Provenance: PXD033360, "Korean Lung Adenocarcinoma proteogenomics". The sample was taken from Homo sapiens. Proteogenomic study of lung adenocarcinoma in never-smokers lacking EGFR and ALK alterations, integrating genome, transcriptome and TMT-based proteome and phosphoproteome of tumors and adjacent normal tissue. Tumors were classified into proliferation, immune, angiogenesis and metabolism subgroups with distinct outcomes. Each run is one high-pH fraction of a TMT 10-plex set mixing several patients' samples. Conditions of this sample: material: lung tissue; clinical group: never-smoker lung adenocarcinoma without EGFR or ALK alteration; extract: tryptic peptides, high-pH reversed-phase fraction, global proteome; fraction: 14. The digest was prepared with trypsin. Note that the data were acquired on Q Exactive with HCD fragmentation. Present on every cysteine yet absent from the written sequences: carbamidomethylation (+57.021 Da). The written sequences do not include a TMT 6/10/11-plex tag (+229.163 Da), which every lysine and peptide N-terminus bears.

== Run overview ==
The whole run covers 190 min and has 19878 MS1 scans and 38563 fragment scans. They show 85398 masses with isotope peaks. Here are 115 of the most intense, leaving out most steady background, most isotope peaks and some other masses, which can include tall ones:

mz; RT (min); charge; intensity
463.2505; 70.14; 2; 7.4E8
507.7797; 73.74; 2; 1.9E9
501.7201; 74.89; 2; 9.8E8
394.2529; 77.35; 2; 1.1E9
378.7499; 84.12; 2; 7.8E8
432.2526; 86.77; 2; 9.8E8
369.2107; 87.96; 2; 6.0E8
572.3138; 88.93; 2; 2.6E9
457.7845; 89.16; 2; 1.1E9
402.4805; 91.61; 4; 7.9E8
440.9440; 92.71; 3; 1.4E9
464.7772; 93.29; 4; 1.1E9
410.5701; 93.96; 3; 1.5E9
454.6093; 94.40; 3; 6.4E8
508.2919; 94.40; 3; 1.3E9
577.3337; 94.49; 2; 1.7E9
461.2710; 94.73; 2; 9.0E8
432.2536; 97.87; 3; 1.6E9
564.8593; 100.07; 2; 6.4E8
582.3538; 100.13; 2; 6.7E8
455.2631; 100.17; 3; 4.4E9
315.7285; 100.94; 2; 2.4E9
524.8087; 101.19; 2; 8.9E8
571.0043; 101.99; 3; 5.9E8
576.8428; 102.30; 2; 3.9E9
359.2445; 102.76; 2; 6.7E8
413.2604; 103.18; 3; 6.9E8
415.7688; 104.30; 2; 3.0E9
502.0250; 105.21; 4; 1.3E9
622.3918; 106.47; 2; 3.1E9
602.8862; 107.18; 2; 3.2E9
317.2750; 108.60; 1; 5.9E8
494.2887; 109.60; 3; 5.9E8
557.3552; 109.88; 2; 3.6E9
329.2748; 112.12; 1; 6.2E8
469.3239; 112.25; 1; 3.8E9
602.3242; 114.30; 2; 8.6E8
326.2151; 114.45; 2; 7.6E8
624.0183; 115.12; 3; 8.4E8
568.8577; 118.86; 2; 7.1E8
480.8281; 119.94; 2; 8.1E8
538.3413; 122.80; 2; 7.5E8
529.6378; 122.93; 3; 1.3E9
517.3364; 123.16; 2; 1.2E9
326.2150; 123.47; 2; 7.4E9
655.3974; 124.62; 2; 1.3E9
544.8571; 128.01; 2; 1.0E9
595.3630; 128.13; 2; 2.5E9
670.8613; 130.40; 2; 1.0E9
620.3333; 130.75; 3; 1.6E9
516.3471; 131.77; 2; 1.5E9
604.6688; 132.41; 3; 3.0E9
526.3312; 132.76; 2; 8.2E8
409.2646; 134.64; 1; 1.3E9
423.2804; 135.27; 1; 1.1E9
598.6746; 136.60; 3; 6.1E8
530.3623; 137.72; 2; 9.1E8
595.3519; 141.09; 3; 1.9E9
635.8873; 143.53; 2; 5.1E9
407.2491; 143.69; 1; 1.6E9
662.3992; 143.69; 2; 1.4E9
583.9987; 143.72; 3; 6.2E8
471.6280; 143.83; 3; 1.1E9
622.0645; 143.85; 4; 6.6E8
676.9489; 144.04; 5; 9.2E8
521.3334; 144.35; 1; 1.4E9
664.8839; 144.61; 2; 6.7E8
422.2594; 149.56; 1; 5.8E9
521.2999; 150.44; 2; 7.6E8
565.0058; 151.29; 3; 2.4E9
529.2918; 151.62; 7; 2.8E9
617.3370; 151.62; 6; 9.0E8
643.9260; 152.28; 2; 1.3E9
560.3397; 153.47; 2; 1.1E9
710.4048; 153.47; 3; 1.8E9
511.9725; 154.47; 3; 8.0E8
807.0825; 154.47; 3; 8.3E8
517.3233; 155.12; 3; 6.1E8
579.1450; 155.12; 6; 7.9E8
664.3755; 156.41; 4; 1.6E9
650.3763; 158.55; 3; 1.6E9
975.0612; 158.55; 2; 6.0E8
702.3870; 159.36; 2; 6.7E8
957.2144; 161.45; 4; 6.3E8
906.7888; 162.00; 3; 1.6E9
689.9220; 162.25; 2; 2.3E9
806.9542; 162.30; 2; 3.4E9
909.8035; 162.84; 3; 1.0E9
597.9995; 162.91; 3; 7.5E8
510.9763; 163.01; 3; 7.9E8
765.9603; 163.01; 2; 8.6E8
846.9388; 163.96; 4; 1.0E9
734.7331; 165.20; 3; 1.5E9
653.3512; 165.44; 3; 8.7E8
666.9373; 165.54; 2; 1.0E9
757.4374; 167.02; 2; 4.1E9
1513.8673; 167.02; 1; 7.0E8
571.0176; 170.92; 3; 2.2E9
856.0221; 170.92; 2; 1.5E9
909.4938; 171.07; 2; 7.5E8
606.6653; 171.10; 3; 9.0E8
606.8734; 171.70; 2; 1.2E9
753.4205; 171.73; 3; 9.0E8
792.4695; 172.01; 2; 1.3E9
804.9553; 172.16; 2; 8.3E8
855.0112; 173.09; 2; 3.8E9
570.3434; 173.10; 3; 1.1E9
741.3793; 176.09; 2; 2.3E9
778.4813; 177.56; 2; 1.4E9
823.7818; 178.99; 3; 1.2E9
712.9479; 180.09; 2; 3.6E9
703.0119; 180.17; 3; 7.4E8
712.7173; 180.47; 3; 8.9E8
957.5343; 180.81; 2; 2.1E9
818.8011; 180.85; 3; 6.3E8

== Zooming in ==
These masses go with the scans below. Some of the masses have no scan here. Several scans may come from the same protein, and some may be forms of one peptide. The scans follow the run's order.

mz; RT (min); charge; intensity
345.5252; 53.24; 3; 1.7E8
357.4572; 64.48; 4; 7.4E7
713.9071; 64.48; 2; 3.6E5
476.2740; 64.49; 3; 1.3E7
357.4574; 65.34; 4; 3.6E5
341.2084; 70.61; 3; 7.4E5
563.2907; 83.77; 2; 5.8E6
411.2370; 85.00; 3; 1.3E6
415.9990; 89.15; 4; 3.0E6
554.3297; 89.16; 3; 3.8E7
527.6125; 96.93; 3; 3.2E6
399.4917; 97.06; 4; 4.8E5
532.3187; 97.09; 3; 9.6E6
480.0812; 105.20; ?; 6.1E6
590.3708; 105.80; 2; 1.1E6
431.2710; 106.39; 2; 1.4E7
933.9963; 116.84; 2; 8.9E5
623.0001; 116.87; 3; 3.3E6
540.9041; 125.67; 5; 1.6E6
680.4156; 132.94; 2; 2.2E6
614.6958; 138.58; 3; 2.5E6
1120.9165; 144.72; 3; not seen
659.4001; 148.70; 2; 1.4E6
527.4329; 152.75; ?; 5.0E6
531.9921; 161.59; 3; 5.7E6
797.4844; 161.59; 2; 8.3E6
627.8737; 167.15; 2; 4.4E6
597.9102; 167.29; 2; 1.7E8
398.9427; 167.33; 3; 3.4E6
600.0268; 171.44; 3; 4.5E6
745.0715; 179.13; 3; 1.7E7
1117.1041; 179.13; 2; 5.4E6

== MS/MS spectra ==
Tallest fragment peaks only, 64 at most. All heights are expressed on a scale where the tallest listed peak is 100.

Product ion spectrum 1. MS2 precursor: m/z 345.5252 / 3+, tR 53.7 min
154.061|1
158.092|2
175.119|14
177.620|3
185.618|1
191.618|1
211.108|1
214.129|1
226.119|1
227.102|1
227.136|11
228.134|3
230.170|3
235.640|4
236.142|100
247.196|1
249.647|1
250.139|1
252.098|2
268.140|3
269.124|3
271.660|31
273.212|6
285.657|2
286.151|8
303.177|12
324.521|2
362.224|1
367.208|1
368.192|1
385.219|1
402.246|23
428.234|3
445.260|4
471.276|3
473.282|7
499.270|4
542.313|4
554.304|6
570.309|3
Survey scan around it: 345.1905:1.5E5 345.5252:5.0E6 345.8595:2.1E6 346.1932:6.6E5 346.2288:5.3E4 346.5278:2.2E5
Leading candidate: none found

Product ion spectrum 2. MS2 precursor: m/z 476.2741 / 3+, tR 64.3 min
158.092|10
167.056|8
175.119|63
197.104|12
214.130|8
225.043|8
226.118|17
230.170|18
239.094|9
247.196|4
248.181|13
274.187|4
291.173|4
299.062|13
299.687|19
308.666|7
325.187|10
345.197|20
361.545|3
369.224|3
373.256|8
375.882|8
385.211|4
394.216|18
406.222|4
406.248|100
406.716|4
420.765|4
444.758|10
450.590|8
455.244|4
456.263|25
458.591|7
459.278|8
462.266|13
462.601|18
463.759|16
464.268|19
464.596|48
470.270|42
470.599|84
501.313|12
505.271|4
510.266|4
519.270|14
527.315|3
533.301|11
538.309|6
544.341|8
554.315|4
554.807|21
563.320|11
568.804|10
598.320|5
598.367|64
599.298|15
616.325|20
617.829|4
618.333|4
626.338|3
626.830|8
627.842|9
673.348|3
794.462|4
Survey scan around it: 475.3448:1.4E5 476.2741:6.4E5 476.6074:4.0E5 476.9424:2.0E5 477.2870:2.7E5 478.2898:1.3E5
Leading candidate: DRDGRPQVVR (firm)
Annotation: 406.25 is y7 2+; 470.60 is precursor-NH3 3+; 598.37 is y5; 175.12 is y1; 470.27 is precursor-H2O 3+; 616.33 is b3; 345.20 is b1; 299.69 is y5 2+; 230.17 is tag ion; 226.12 is internal-PQ; 463.76 is b6 2+; 599.30 is b3-NH3; 519.27 is b7-NH3 2+; 501.31 is y4; 533.30 is y9-NH3 2+; 568.80 is b8-NH3 2+; 158.09 is y1-NH3; 325.19 is internal-PQV; 373.26 is y3; 214.13 is internal-GR; 308.67 is b3 2+; 598.32 is b3-H2O; 406.22 is b5-H2O 2+; 274.19 is y2; 455.24 is b6-NH3 2+; 406.72 is b5-NH3 2+; 618.33 is b9-NH3 2+; 291.17 is y5-NH3 2+; 794.46 is y7-NH3; 361.55 is y9 3+; 673.35 is b4; 369.22 is y6-NH3 2+

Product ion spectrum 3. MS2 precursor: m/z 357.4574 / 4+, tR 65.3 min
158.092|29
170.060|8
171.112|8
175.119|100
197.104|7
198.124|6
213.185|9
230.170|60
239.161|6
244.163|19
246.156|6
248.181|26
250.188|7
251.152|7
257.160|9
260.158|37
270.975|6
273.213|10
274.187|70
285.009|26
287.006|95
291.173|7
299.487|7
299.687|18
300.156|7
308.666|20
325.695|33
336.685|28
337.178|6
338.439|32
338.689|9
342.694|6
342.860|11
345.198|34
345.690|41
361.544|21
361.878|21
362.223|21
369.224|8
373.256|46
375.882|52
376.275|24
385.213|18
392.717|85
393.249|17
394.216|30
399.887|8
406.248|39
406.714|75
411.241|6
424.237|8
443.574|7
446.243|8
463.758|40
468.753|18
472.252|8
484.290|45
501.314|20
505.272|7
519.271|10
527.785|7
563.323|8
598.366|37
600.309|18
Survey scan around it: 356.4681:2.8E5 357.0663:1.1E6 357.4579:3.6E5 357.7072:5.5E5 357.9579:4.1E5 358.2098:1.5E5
Same neutral mass as scan 2, in a different charge state. Recurring here: that scan's y1, y2, y3, y4, y5, y5 2+, y7 2+ and y9 3+.
Leading candidate: DRDGRPQVVR (firm)
Annotation: 175.12 is y1; 406.71 is b5-NH3 2+; 274.19 is y2; 230.17 is tag ion; 373.26 is y3; 484.29 is y4-NH3; 463.76 is b6 2+; 406.25 is y7 2+; 598.37 is y5; 345.20 is b1; 158.09 is y1-NH3; 361.88 is y9 3+ M+1; 361.54 is y9 3+; 308.67 is b3 2+; 501.31 is y4; 385.21 is b8 3+; 299.69 is y5 2+; 519.27 is b7-NH3 2+; 257.16 is y2-NH3; 369.22 is y6-NH3 2+; 300.16 is b3-NH3 2+; 291.17 is y5-NH3 2+; 251.15 is b2 2+; 527.79 is b7 2+; 337.18 is b4 2+

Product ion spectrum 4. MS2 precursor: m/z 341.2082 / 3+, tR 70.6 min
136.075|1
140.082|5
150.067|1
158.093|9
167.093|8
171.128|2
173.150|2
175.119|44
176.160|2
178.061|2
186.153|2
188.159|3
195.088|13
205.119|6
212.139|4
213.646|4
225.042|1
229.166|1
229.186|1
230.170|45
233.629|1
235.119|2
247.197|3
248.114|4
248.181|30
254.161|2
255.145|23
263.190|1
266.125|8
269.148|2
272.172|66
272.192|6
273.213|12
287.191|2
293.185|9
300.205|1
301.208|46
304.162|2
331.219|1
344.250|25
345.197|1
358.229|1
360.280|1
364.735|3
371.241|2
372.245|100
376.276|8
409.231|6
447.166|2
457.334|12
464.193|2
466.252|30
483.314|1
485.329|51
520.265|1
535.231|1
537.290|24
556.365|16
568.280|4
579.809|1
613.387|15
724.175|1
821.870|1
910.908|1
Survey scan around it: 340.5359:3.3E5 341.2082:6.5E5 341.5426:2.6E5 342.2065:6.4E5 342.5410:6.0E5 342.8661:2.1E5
Leading candidate: AALAGHPR (firm)
Annotation: 372.25 is b2; 272.17 is y2; 485.33 is b3; 301.21 is b1; 230.17 is tag ion; 175.12 is y1; 466.25 is y4; 344.25 is a2; 537.29 is y5; 255.15 is y2-NH3; 556.37 is b4; 613.39 is b5; 195.09 is internal-GH; 457.33 is a3; 273.21 is a1; 158.09 is y1-NH3; 266.13 is internal-AGH; 167.09 is internal-GH-CO; 409.23 is y3; 205.12 is y3 2+; 254.16 is y2-H2O; 235.12 is internal-HP; 269.15 is y5 2+; 233.63 is y4 2+; 520.27 is y5-NH3

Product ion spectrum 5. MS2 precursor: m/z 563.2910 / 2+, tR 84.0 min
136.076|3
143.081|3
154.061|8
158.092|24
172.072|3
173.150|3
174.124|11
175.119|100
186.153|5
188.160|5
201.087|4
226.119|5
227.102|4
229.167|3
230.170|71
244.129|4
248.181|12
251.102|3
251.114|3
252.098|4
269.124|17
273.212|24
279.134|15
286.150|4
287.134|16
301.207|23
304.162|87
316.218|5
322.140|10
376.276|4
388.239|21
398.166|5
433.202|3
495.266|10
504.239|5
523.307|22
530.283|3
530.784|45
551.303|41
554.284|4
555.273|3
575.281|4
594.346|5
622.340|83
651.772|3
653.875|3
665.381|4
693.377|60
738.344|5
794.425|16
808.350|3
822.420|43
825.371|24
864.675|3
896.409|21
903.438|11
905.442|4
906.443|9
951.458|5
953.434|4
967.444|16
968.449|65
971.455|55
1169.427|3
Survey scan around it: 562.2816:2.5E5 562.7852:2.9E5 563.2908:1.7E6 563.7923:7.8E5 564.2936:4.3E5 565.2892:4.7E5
Leading candidate: ASYAAEER (firm)
Annotation: 175.12 is y1; 304.16 is y2; 622.34 is b4; 230.17 is tag ion; 693.38 is b5; 822.42 is b6; 551.30 is b3; 158.09 is y1-NH3; 825.37 is y7; 273.21 is a1; 301.21 is b1; 523.31 is a3; 388.24 is b2; 287.13 is y2-NH3; 794.43 is a6; 279.13 is y5-H2O 2+; 322.14 is internal-SYA; 594.35 is a4; 504.24 is y4; 951.46 is b7; 738.34 is y6; 665.38 is a5; 286.15 is y2-H2O; 201.09 is internal-AE; 575.28 is y5; 554.28 is precursor-H2O 2+; 251.10 is internal-SY; 136.08 is imm Y; 143.08 is internal-AA; 433.20 is y3; 808.35 is y7-NH3

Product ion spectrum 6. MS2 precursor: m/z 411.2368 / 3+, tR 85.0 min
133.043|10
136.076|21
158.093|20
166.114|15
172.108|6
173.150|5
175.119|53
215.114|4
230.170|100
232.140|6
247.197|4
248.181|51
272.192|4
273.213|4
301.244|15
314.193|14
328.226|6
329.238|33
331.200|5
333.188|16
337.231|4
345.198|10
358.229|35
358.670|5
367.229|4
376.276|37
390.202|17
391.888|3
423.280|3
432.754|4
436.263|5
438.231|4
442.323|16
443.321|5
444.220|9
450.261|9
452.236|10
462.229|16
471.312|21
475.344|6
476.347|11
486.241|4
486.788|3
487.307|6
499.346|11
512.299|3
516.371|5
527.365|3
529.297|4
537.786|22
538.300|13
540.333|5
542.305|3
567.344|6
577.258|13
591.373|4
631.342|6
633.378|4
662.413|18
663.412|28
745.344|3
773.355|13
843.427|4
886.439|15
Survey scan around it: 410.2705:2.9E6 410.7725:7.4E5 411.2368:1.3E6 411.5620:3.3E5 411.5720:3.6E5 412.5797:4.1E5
Leading candidate: VLGRDETGR (firm)
Annotation: 230.17 is tag ion; 175.12 is y1; 329.24 is b1; 158.09 is y1-NH3; 333.19 is y3; 462.23 is y4; 442.32 is b2; 301.24 is a1; 886.44 is y8-NH3; 577.26 is y5; 773.36 is y7-NH3; 499.35 is b3; 452.24 is y8 2+; 444.22 is y4-H2O; 450.26 is b6 2+; 328.23 is b4 2+; 232.14 is y2; 358.67 is y6-NH3 2+; 529.30 is b8 2+; 215.11 is y2-NH3

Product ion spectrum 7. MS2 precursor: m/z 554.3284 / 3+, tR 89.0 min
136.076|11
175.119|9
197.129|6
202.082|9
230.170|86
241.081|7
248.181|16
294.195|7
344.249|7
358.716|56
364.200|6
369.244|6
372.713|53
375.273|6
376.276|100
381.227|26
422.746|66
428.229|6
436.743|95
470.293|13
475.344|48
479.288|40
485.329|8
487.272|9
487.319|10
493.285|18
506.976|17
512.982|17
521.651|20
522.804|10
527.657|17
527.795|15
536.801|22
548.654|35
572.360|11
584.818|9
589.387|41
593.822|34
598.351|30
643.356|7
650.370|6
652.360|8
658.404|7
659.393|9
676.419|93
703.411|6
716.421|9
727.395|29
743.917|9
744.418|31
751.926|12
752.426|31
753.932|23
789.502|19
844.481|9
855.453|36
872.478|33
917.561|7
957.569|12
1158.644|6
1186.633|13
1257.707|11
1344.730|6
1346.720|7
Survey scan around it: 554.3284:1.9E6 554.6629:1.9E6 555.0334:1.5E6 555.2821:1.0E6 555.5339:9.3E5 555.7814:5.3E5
Leading candidate: RTQEQISNVK (firm)
Annotation: 376.28 is y1; 436.74 is b5 2+; 676.42 is y4; 230.17 is tag ion; 372.71 is b4 2+; 475.34 is y2; 589.39 is y3; 855.45 is b5-NH3; 548.65 is precursor-NH3 3+; 593.82 is b8 2+; 872.48 is b5; 744.42 is b4; 598.35 is b3-NH3; 727.40 is b4-NH3; 536.80 is b7 2+; 789.50 is y5; 493.29 is b6 2+; 527.80 is b7-H2O 2+; 470.29 is b2-NH3; 1186.63 is b8; 572.36 is y3-NH3; 1257.71 is y9-H2O; 487.32 is b2; 584.82 is b8-H2O 2+; 202.08 is internal-SN; 716.42 is a4; 659.39 is y4-NH3; 844.48 is a5; 643.36 is b9 2+; 917.56 is y6; 658.40 is y4-H2O; 364.20 is b4-NH3 2+; 1158.64 is a8; 428.23 is b5-NH3 2+

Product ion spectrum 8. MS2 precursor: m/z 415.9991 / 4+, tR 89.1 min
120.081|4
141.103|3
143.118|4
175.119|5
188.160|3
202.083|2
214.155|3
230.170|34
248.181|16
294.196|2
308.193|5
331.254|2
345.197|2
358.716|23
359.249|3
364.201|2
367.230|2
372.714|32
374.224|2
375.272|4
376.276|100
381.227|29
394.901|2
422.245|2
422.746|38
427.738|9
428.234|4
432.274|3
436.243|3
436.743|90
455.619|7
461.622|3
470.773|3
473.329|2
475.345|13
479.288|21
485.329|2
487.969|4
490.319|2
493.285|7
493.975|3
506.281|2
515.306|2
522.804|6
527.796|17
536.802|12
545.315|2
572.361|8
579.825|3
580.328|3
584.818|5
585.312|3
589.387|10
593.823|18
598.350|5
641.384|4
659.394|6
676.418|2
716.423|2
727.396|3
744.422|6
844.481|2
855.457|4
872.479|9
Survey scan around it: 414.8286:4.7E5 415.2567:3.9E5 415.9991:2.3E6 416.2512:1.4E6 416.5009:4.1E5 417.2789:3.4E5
Same neutral mass as scan 7, at another charge and at about the same time. Shared peaks include that scan's b5 2+, b6 2+, b7 2+, b8 2+, y1, y2, y3 and y4.
Leading candidate: RTQEQISNVK (firm)
Annotation: 376.28 is y1; 436.74 is b5 2+; 230.17 is tag ion; 372.71 is b4 2+; 593.82 is b8 2+; 527.80 is b7-H2O 2+; 475.35 is y2; 536.80 is b7 2+; 589.39 is y3; 872.48 is b5; 427.74 is b5-H2O 2+; 572.36 is y3-NH3; 493.29 is b6 2+; 744.42 is b4; 659.39 is y4-NH3; 598.35 is b3-NH3; 308.19 is b3 2+; 584.82 is b8-H2O 2+; 428.23 is b5-NH3 2+; 855.46 is b5-NH3; 727.40 is b4-NH3; 585.31 is b8-NH3 2+; 359.25 is y1-NH3; 364.20 is b4-NH3 2+; 844.48 is a5; 716.42 is a4; 676.42 is y4; 202.08 is internal-SN

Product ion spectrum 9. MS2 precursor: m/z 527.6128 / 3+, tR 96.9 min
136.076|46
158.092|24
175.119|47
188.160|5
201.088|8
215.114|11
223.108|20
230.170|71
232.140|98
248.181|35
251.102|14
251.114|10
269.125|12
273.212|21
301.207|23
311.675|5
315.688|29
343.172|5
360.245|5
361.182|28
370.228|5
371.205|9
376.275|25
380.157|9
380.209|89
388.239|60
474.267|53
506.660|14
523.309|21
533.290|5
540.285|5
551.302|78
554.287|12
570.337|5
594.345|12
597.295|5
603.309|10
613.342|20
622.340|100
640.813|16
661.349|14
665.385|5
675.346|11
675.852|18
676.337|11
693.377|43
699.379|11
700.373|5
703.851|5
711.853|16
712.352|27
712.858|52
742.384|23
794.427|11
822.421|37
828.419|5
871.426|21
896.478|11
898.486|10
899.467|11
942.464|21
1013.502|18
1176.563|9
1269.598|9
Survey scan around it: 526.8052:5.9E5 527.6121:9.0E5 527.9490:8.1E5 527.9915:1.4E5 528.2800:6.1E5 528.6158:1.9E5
Compared with scan 5, this peptide measures about 455.25 Da heavier. The peaks in common include scan 5's b1, b2, b3, b4, b5, b6 and y1.
Leading candidate: ASYAAEERIEGR (firm)
Annotation: 622.34 is b4; 232.14 is y2; 380.21 is y6 2+; 551.30 is b3; 230.17 is tag ion; 388.24 is b2; 474.27 is y4; 175.12 is y1; 136.08 is imm Y; 693.38 is b5; 822.42 is b6; 315.69 is y5 2+; 361.18 is y3; 158.09 is y1-NH3; 301.21 is b1; 742.38 is y6-NH3; 942.46 is y8-NH3; 871.43 is y7-NH3; 523.31 is a3; 273.21 is a1; 613.34 is y5-NH3; 223.11 is internal-SY-CO; 675.85 is b10 2+ M+1; 1013.50 is y9-NH3; 640.81 is y11 2+; 251.10 is internal-SY; 554.29 is b8 2+; 594.35 is a4; 215.11 is y2-NH3; 675.35 is b10 2+; 794.43 is a6; 371.21 is y6-H2O 2+; 1176.56 is y10-NH3; 201.09 is internal-AE; 370.23 is b2-H2O; 665.39 is a5; 343.17 is y3-H2O; 533.29 is b3-H2O; 597.30 is y10 2+; 360.25 is a2

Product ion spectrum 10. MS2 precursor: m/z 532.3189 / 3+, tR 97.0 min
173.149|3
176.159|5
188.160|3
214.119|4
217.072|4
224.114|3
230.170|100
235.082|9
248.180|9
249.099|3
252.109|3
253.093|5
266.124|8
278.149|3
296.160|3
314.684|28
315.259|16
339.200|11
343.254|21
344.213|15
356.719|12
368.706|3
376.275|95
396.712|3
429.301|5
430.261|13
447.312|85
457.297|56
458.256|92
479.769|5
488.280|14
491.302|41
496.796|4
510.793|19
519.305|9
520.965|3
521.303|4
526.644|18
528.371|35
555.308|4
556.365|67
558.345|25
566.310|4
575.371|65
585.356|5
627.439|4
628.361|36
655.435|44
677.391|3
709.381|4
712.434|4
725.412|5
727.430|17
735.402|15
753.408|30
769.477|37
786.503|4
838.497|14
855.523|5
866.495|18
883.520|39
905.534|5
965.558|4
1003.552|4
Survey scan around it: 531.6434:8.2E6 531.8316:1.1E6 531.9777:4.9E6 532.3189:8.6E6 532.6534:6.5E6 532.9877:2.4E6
Leading candidate: INVVNNHQAK (firm)
Annotation: 230.17 is tag ion; 376.28 is y1; 447.31 is y2; 556.37 is b3; 575.37 is y3; 457.30 is b2; 655.44 is b4; 883.52 is b6; 769.48 is b5; 528.37 is a3; 558.35 is y3-NH3; 343.25 is b1; 510.79 is b7 2+; 866.50 is b6-NH3; 526.64 is precursor-NH3 3+; 315.26 is a1; 356.72 is y4 2+; 266.12 is internal-HQ; 855.52 is a6; 429.30 is a2; 712.43 is y4; 214.12 is internal-NV; 627.44 is a4; 566.31 is b8-NH3 2+; 1003.55 is b7-NH3; 252.11 is internal-NH; 224.11 is internal-NH-CO
Further peaks fit a co-eluting peptide: NNPPTIVHDK/3 at m/z 531.64, with 458.26 is b2; 491.30 is y2; 555.31 is b3; 628.36 is y3; 727.43 is y4; 753.41 is b5; 965.56 is b7

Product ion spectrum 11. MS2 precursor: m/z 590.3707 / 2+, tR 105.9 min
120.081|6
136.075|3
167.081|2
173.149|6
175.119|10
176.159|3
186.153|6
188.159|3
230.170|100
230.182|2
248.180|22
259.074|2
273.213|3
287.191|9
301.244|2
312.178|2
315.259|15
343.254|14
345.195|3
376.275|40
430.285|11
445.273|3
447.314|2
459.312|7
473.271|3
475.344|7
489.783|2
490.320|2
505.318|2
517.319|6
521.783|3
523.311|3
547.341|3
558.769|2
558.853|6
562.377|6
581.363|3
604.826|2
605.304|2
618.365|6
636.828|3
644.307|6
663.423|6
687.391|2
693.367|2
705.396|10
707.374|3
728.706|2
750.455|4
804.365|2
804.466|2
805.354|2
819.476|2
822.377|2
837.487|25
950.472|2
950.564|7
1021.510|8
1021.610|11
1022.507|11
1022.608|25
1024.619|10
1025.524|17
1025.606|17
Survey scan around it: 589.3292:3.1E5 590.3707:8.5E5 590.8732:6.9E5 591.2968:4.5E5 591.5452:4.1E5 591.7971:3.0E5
Leading candidate: ISSTSVK (firm)
Annotation: 230.17 is tag ion; 376.28 is y1; 837.49 is y6; 315.26 is a1; 343.25 is b1; 430.29 is b2; 705.40 is b5; 475.34 is y2; 562.38 is y3; 618.37 is b4; 517.32 is b3; 663.42 is y4; 750.46 is y5; 581.36 is precursor-H2O 2+; 804.47 is b6; 819.48 is y6-H2O; 687.39 is b5-H2O

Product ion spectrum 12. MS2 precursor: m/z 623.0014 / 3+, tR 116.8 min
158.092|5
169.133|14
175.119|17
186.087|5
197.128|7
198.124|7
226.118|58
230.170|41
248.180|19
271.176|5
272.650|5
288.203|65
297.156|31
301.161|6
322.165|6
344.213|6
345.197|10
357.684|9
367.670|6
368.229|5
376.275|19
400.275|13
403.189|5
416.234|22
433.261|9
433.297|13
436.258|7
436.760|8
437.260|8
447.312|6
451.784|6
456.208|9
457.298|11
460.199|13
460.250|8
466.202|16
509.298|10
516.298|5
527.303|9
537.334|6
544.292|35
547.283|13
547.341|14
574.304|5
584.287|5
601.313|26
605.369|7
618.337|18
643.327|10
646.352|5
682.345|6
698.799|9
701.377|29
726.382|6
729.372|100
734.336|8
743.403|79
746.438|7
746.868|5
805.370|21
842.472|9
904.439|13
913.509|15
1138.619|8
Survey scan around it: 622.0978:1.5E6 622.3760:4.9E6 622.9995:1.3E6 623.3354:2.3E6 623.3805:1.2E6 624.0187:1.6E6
Leading candidate: DAQGQPQAVPVSGDLR (firm)
Annotation: 729.37 is b5; 743.40 is y7; 288.20 is y2; 226.12 is internal-QP; 230.17 is tag ion; 544.29 is b3; 297.16 is internal-PQA; 701.38 is a5; 601.31 is b4; 416.23 is b2; 175.12 is y1; 913.51 is y9; 169.13 is internal-VP-CO; 547.28 is y5; 345.20 is b1; 842.47 is y8; 456.21 is internal-PVSGD; 1138.62 is y11; 460.25 is y4; 198.12 is internal-QP-CO; 197.13 is internal-VP; 726.38 is y14 2+; 158.09 is y1-NH3; 186.09 is internal-QG; 271.18 is y2-NH3; 584.29 is b4-NH3; 516.30 is a3; 646.35 is y6

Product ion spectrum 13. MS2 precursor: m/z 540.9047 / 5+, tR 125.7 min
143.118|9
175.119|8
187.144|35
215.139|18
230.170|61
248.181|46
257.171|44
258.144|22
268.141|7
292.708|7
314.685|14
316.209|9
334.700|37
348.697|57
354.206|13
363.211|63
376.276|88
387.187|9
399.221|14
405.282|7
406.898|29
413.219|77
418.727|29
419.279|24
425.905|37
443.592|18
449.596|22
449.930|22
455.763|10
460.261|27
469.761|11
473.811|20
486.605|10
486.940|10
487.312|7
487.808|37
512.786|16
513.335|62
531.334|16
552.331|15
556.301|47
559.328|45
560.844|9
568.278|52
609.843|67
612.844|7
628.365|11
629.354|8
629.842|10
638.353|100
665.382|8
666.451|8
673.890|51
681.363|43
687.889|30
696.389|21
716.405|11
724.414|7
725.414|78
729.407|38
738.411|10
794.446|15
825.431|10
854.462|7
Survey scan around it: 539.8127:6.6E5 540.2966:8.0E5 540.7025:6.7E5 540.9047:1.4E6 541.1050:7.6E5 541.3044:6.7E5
Leading candidate: VVRVPGHEDGVTISGLEPDHK at M+1 (firm)
Annotation: 638.35 is b10 2+; 376.28 is y1; 725.41 is y4; 609.84 is b9 2+; 363.21 is y4 2+; 513.34 is y2; 230.17 is tag ion; 556.30 is y8 2+; 257.17 is y2 2+; 729.41 is b12-H2O 2+; 487.81 is b7 2+; 425.91 is b10 3+; 187.14 is internal-TI-CO; 687.89 is b11 2+; 406.90 is b9 3+; 418.73 is y5-H2O 2+; 419.28 is b6 2+; 258.14 is internal-GVT; 215.14 is internal-TI; 512.79 is y7 2+; 552.33 is b8 2+; 314.69 is y3 2+; 354.21 is y4-H2O 2+; 628.37 is y3; 738.41 is b12 2+; 629.84 is b10-NH3 2+; 387.19 is internal-SGLE; 666.45 is b4-NH3; 629.35 is b10-H2O 2+; 612.84 is y9 2+; 854.46 is y5; 292.71 is b3 2+

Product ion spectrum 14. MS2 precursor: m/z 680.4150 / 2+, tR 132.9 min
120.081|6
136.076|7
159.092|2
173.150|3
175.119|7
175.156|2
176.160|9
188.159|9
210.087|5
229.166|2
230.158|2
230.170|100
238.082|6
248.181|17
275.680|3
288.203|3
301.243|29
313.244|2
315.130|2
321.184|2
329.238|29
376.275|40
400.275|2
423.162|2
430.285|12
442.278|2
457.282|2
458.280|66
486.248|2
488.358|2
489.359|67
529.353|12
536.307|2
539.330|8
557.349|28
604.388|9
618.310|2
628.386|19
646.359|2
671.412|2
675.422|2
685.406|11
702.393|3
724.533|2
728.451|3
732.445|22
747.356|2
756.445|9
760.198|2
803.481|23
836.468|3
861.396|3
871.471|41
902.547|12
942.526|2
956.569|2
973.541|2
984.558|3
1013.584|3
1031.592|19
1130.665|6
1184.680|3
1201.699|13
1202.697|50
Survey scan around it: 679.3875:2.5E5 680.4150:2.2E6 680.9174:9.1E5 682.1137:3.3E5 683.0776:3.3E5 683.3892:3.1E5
Leading candidate: VEVAGADLK (firm)
Annotation: 230.17 is tag ion; 489.36 is y2; 458.28 is b2; 871.47 is b7; 376.28 is y1; 301.24 is a1; 329.24 is b1; 557.35 is b3; 803.48 is y6; 732.45 is y5; 628.39 is b4; 1031.59 is y8; 529.35 is a3; 902.55 is y7; 430.29 is a2; 685.41 is b5; 756.45 is b6; 604.39 is y3; 1013.58 is y8-H2O; 984.56 is b8; 728.45 is a6; 675.42 is y4; 315.13 is internal-AGAD; 671.41 is precursor-H2O 2+

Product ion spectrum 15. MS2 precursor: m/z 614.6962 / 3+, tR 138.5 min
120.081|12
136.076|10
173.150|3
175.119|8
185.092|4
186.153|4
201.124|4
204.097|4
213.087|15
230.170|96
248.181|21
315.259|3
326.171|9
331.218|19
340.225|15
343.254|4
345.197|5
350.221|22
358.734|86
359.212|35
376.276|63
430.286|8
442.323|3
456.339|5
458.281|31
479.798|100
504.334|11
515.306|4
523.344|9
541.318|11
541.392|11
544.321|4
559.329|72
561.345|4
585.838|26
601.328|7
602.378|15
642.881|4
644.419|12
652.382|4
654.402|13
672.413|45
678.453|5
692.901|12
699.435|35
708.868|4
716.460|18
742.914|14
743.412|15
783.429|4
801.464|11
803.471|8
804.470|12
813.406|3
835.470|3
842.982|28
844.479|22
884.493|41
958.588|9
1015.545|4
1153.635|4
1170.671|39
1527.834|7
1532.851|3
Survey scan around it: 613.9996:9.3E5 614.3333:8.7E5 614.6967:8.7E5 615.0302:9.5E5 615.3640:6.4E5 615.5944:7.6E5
Leading candidate: EVTIPDLEPSRK (firm)
Annotation: 479.80 is y6 2+; 230.17 is tag ion; 358.73 is y4 2+; 559.33 is b3; 376.28 is y1; 672.41 is b4; 884.49 is b6; 1170.67 is y8; 699.44 is y4-NH3; 359.21 is b1; 458.28 is b2; 585.84 is y8 2+; 350.22 is y4-NH3 2+; 331.22 is a1; 716.46 is y4; 213.09 is internal-PD; 602.38 is y3-NH3; 654.40 is b4-H2O; 644.42 is a4; 692.90 is y10 2+; 541.32 is b3-H2O; 326.17 is internal-IPD; 958.59 is y6; 430.29 is a2; 201.12 is internal-VT; 185.09 is internal-PS; 1153.64 is y8-NH3

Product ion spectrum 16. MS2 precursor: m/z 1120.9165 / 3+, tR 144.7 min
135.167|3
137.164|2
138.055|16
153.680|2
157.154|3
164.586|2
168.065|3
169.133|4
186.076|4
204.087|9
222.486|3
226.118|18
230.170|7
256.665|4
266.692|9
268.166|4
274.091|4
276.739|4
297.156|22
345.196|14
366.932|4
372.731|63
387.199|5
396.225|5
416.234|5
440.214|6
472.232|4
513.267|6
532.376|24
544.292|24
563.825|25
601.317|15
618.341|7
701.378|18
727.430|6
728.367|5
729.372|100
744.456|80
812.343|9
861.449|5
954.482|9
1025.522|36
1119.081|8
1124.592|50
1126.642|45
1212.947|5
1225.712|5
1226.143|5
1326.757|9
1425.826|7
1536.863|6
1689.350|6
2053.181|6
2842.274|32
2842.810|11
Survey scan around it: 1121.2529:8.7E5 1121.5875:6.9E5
Leading candidate: DAQGQPQAVPVAGDENEVTVPGLDPDRK (firm)
Annotation: 729.37 is b5; 744.46 is y4; 372.73 is y4 2+; 1124.59 is b9; 1126.64 is y8; 1025.52 is b8; 563.83 is y8 2+; 532.38 is y2; 544.29 is b3; 297.16 is internal-PQA; 226.12 is internal-QP; 701.38 is a5; 601.32 is b4; 345.20 is b1; 1326.76 is y10; 266.69 is y2 2+; 954.48 is b7; 1119.08 is y19 2+; 230.17 is tag ion; 1425.83 is y11; 440.21 is internal-PVAGD; 727.43 is y4-NH3; 1536.86 is y12-H2O; 416.23 is b2; 1225.71 is y9; 396.23 is internal-PQAV; 268.17 is internal-AVP

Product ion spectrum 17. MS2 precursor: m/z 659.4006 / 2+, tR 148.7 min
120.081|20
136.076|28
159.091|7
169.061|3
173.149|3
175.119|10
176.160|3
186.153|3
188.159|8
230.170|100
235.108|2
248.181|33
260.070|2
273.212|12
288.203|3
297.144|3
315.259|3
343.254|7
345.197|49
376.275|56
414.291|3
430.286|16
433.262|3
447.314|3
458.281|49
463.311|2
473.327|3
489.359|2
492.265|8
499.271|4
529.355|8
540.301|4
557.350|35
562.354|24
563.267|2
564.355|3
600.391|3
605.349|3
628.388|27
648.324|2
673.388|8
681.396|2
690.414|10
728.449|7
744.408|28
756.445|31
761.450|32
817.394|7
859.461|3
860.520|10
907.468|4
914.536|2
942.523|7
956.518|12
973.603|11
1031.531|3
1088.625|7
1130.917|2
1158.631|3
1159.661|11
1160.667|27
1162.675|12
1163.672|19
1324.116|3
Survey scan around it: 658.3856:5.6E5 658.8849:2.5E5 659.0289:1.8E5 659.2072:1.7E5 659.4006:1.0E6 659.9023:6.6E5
Leading candidate: DLVAQWK (firm)
Annotation: 230.17 is tag ion; 376.28 is y1; 345.20 is b1; 458.28 is b2; 557.35 is b3; 761.45 is y4; 756.45 is b5; 628.39 is b4; 562.35 is y2; 430.29 is a2; 973.60 is y6; 690.41 is y3; 860.52 is y5; 673.39 is y3-NH3; 529.36 is a3; 728.45 is a5; 942.52 is b6; 159.09 is imm W; 600.39 is a4

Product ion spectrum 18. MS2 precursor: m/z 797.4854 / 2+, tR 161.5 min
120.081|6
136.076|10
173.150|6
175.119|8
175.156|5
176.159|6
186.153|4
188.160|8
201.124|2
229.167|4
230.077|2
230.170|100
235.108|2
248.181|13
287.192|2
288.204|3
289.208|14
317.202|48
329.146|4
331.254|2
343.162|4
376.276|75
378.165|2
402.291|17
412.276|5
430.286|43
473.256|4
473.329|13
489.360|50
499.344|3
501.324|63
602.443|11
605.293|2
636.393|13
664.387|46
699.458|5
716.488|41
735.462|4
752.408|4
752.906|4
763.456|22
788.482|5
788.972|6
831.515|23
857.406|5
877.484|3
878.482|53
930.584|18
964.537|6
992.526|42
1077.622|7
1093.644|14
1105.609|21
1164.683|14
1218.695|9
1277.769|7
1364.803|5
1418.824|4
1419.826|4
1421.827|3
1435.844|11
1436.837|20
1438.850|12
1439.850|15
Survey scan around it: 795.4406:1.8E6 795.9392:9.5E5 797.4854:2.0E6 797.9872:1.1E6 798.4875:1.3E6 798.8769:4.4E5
Leading candidate: SLAYVDNILK (firm)
Annotation: 230.17 is tag ion; 376.28 is y1; 501.32 is b3; 878.48 is b6; 489.36 is y2; 317.20 is b1; 664.39 is b4; 430.29 is b2; 992.53 is b7; 716.49 is y4; 831.52 is y5; 763.46 is b5; 1105.61 is b8; 930.58 is y6; 402.29 is a2; 1093.64 is y7; 289.21 is a1; 1164.68 is y8; 473.33 is a3; 636.39 is a4; 602.44 is y3; 136.08 is imm Y; 1218.70 is b9; 1077.62 is a8; 1277.77 is y9; 788.97 is precursor-NH3 2+; 964.54 is a7; 412.28 is b2-H2O; 788.48 is precursor-H2O 2+; 699.46 is y4-NH3; 735.46 is a5; 329.15 is internal-VDN; 343.16 is internal-DNI; 235.11 is internal-AY; 230.08 is internal-DN; 378.17 is internal-YVD

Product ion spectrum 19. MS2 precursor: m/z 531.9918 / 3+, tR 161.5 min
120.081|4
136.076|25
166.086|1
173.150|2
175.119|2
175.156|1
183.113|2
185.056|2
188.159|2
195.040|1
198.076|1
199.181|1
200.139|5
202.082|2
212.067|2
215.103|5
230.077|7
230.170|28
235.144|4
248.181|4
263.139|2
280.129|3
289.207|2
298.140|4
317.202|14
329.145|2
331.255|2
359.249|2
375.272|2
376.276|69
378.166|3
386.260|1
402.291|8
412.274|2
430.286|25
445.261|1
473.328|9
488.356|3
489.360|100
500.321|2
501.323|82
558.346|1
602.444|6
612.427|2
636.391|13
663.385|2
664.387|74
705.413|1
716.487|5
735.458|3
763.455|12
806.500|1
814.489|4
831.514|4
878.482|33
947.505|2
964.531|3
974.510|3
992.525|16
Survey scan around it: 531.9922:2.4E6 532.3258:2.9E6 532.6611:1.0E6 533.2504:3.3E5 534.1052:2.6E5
Same neutral mass as scan 18, at another charge and at about the same time. Recurring here: that scan's b5, b6, b7, y1, y2, y3, y4 and y5.
Leading candidate: SLAYVDNILK (firm)
Annotation: 489.36 is y2; 501.32 is b3; 664.39 is b4; 376.28 is y1; 878.48 is b6; 230.17 is tag ion; 430.29 is b2; 136.08 is imm Y; 992.53 is b7; 317.20 is b1; 636.39 is a4; 763.46 is b5; 473.33 is a3; 402.29 is a2; 230.08 is internal-DN; 602.44 is y3; 215.10 is internal-VD; 716.49 is y4; 235.14 is internal-YV-CO; 831.51 is y5; 814.49 is y5-NH3; 964.53 is a7; 735.46 is a5; 974.51 is b7-H2O; 378.17 is internal-YVD; 289.21 is a1; 412.27 is b2-H2O; 359.25 is y1-NH3; 329.15 is internal-VDN; 263.14 is internal-YV; 202.08 is internal-DN-CO

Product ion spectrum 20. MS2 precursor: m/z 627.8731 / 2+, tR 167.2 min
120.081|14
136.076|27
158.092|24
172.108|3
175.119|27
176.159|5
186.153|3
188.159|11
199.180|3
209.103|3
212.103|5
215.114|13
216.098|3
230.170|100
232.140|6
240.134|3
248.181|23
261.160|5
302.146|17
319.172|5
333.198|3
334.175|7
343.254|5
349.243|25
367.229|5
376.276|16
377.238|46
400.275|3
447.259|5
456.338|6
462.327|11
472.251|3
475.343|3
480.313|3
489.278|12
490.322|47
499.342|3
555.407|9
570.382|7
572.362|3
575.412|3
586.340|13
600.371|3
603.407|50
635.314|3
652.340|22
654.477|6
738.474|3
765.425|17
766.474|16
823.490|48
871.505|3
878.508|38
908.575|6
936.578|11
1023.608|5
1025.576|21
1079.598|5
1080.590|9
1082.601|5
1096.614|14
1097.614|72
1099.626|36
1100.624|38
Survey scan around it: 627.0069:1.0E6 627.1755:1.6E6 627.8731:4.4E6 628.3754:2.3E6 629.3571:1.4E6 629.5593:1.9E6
Leading candidate: FLLYGLSGR (firm)
Annotation: 230.17 is tag ion; 603.41 is b3; 823.49 is b5; 490.32 is b2; 377.24 is b1; 878.51 is y8; 136.08 is imm Y; 175.12 is y1; 349.24 is a1; 158.09 is y1-NH3; 652.34 is y6; 765.43 is y7; 302.15 is y3-NH3; 766.47 is b4; 120.08 is imm F; 215.11 is y2-NH3; 489.28 is y5; 462.33 is a2; 936.58 is b6; 334.18 is internal-LYG; 908.58 is a6; 232.14 is y2; 1023.61 is b7; 447.26 is internal-LLYG; 319.17 is y3; 575.41 is a3; 738.47 is a4; 635.31 is y6-NH3; 472.25 is y5-NH3

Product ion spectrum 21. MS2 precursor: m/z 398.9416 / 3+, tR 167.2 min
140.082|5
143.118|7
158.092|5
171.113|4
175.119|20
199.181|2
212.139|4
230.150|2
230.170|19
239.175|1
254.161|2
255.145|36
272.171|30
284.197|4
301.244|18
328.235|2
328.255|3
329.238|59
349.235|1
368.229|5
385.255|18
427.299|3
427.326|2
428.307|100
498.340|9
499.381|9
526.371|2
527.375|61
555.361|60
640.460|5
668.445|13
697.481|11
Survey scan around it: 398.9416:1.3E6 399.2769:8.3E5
Leading candidate: VVVLGLLPR (firm)
Annotation: 428.31 is b2; 527.38 is b3; 555.36 is y5; 329.24 is b1; 255.15 is y2-NH3; 272.17 is y2; 175.12 is y1; 230.17 is tag ion; 301.24 is a1; 385.26 is y3; 668.45 is y6; 697.48 is b5; 498.34 is y4; 499.38 is a3; 143.12 is internal-LG-CO; 368.23 is y3-NH3; 640.46 is b4; 158.09 is y1-NH3; 171.11 is internal-LG; 284.20 is internal-LGL; 254.16 is y2-H2O

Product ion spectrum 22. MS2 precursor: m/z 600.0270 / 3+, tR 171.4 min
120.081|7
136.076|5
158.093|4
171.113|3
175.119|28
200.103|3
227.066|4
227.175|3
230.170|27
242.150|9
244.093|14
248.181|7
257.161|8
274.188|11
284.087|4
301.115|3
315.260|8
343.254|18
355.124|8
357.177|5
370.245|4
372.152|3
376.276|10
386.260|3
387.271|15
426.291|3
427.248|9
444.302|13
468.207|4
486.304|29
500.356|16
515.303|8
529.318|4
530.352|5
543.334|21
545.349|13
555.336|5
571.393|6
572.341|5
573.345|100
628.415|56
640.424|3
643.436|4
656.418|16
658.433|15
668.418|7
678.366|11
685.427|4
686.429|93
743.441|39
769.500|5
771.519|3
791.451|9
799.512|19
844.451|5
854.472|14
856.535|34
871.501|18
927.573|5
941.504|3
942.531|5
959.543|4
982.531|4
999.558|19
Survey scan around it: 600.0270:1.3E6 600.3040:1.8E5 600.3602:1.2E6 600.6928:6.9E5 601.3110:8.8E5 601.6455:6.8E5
Leading candidate: LTELLGAQDGALLVR (firm)
Annotation: 573.35 is b3; 686.43 is b4; 628.42 is y6; 743.44 is y7; 856.54 is b6; 175.12 is y1; 230.17 is tag ion; 999.56 is y10; 799.51 is b5; 871.50 is y8; 343.25 is b1; 500.36 is y4; 387.27 is y3; 658.43 is a4; 244.09 is internal-QD; 854.47 is y8-NH3; 444.30 is b2; 545.35 is a3; 274.19 is y2; 242.15 is internal-LGA; 427.25 is y8-H2O 2+; 257.16 is y2-NH3; 315.26 is a1; 668.42 is b4-H2O; 571.39 is y5; 927.57 is b7; 555.34 is b3-H2O; 942.53 is y9; 357.18 is internal-DGAL; 982.53 is y10-NH3; 158.09 is y1-NH3; 370.25 is y3-NH3; 771.52 is a5; 426.29 is b2-H2O; 372.15 is internal-GAQD; 171.11 is internal-LG; 227.18 is internal-LL; 301.12 is internal-QDG; 200.10 is internal-AQ

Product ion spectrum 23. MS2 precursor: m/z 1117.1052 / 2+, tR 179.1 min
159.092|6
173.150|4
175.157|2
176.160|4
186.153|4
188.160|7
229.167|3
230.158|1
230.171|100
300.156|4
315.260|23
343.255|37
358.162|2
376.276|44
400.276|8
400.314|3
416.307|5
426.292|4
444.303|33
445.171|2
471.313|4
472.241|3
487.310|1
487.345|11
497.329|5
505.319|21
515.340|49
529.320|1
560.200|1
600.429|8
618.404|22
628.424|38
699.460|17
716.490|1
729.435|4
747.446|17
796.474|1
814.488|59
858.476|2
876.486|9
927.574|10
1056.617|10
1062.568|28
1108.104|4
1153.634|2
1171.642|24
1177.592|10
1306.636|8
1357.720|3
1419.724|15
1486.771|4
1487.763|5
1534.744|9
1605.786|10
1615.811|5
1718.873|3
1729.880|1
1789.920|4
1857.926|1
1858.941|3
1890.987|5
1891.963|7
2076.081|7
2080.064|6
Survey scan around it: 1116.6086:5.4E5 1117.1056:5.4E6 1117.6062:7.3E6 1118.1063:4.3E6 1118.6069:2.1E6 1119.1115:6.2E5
Leading candidate: LTALADLEDWEELEK (firm)
Annotation: 230.17 is tag ion; 814.49 is b6; 515.34 is b3; 376.28 is y1; 628.42 is b4; 343.26 is b1; 444.30 is b2; 1062.57 is y6; 1171.64 is b9; 315.26 is a1; 618.40 is y3; 505.32 is y2; 699.46 is b5; 747.45 is y4; 1419.72 is y9; 487.35 is a3; 1605.79 is y11; 1177.59 is y7; 927.57 is b7; 1056.62 is b8; 876.49 is y5; 1534.74 is y10; 1306.64 is y8; 600.43 is a4; 159.09 is imm W; 1487.76 is b11 M+1; 497.33 is b3-H2O; 1615.81 is b12; 416.31 is a2; 1486.77 is b11; 1108.10 is precursor-H2O 2+; 300.16 is internal-LAD; 1789.92 is y13; 426.29 is b2-H2O; 729.44 is y4-H2O; 1718.87 is y12; 1357.72 is b10; 1858.94 is b14 M+1; 1153.63 is b9-H2O; 358.16 is internal-DLE; 445.17 is internal-WEE; 858.48 is y5-H2O; 1857.93 is b14; 560.20 is internal-EDWE; 487.31 is y2-H2O; 796.47 is b6-H2O

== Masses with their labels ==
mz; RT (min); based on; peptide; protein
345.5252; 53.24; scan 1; no label; -
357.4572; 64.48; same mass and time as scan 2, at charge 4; DRDGRPQVVR; TNXB
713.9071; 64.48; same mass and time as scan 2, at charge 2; DRDGRPQVVR; TNXB
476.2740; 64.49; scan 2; DRDGRPQVVR; TNXB
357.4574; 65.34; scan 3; DRDGRPQVVR; TNXB
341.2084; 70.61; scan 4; AALAGHPR; PAFAH1B3
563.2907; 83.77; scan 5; ASYAAEER; VPS16
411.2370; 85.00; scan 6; VLGRDETGR; TNXB
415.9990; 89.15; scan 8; RTQEQISNVK; NEBL
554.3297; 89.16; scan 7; RTQEQISNVK; NEBL
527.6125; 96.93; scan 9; ASYAAEERIEGR; VPS16
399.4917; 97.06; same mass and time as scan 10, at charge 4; INVVNNHQAK; POLDIP3
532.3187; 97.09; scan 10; INVVNNHQAK; POLDIP3
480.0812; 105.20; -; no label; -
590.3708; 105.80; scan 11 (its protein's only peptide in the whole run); ISSTSVK; CAPN7 (rests on one peptide)
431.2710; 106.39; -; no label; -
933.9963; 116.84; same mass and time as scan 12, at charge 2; DAQGQPQAVPVSGDLR; TNXB
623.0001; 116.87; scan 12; DAQGQPQAVPVSGDLR; TNXB
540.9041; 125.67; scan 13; VVRVPGHEDGVTISGLEPDHK at M+1; TNXB
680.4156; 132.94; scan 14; VEVAGADLK; PRX
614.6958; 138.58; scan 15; EVTIPDLEPSRK; TNXB
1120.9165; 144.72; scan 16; DAQGQPQAVPVAGDENEVTVPGLDPDRK; TNXB
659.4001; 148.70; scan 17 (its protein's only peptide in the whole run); DLVAQWK; ELOA (rests on one peptide)
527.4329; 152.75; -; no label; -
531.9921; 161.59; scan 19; SLAYVDNILK; PKN2
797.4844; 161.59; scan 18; SLAYVDNILK; PKN2
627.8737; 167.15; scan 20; FLLYGLSGR; TNXB
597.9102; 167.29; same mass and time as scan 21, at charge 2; VVVLGLLPR; PAFAH1B3
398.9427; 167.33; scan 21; VVVLGLLPR; PAFAH1B3
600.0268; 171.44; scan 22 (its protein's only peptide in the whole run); LTELLGAQDGALLVR; TNFRSF6B (rests on one peptide)
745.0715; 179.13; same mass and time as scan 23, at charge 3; LTALADLEDWEELEK; VPS16
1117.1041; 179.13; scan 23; LTALADLEDWEELEK; VPS16

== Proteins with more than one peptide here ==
- Scans 2, 3, 6, 12, 13, 15, 16 and 20: 7 peptides of Tenascin-X (TNXB, P22105). These scans cover residues 968-976, 1297-1324, 1629-1640, 2131-2140, 2887-2907, 3298-3313 and 3421-3429 of its 4244 residues.
- Scans 4 and 21: 2 peptides of Platelet-activating factor acetylhydrolase IB subunit alpha1 (PAFAH1B3, Q15102). These scans cover residues 133-141 and 161-168 of its 231 residues.
- Scans 5, 9 and 23: 3 peptides of Vacuolar protein sorting-associated protein 16 homolog (VPS16, Q9H269). These scans cover residues 636-647 and 731-745 of its 839 residues.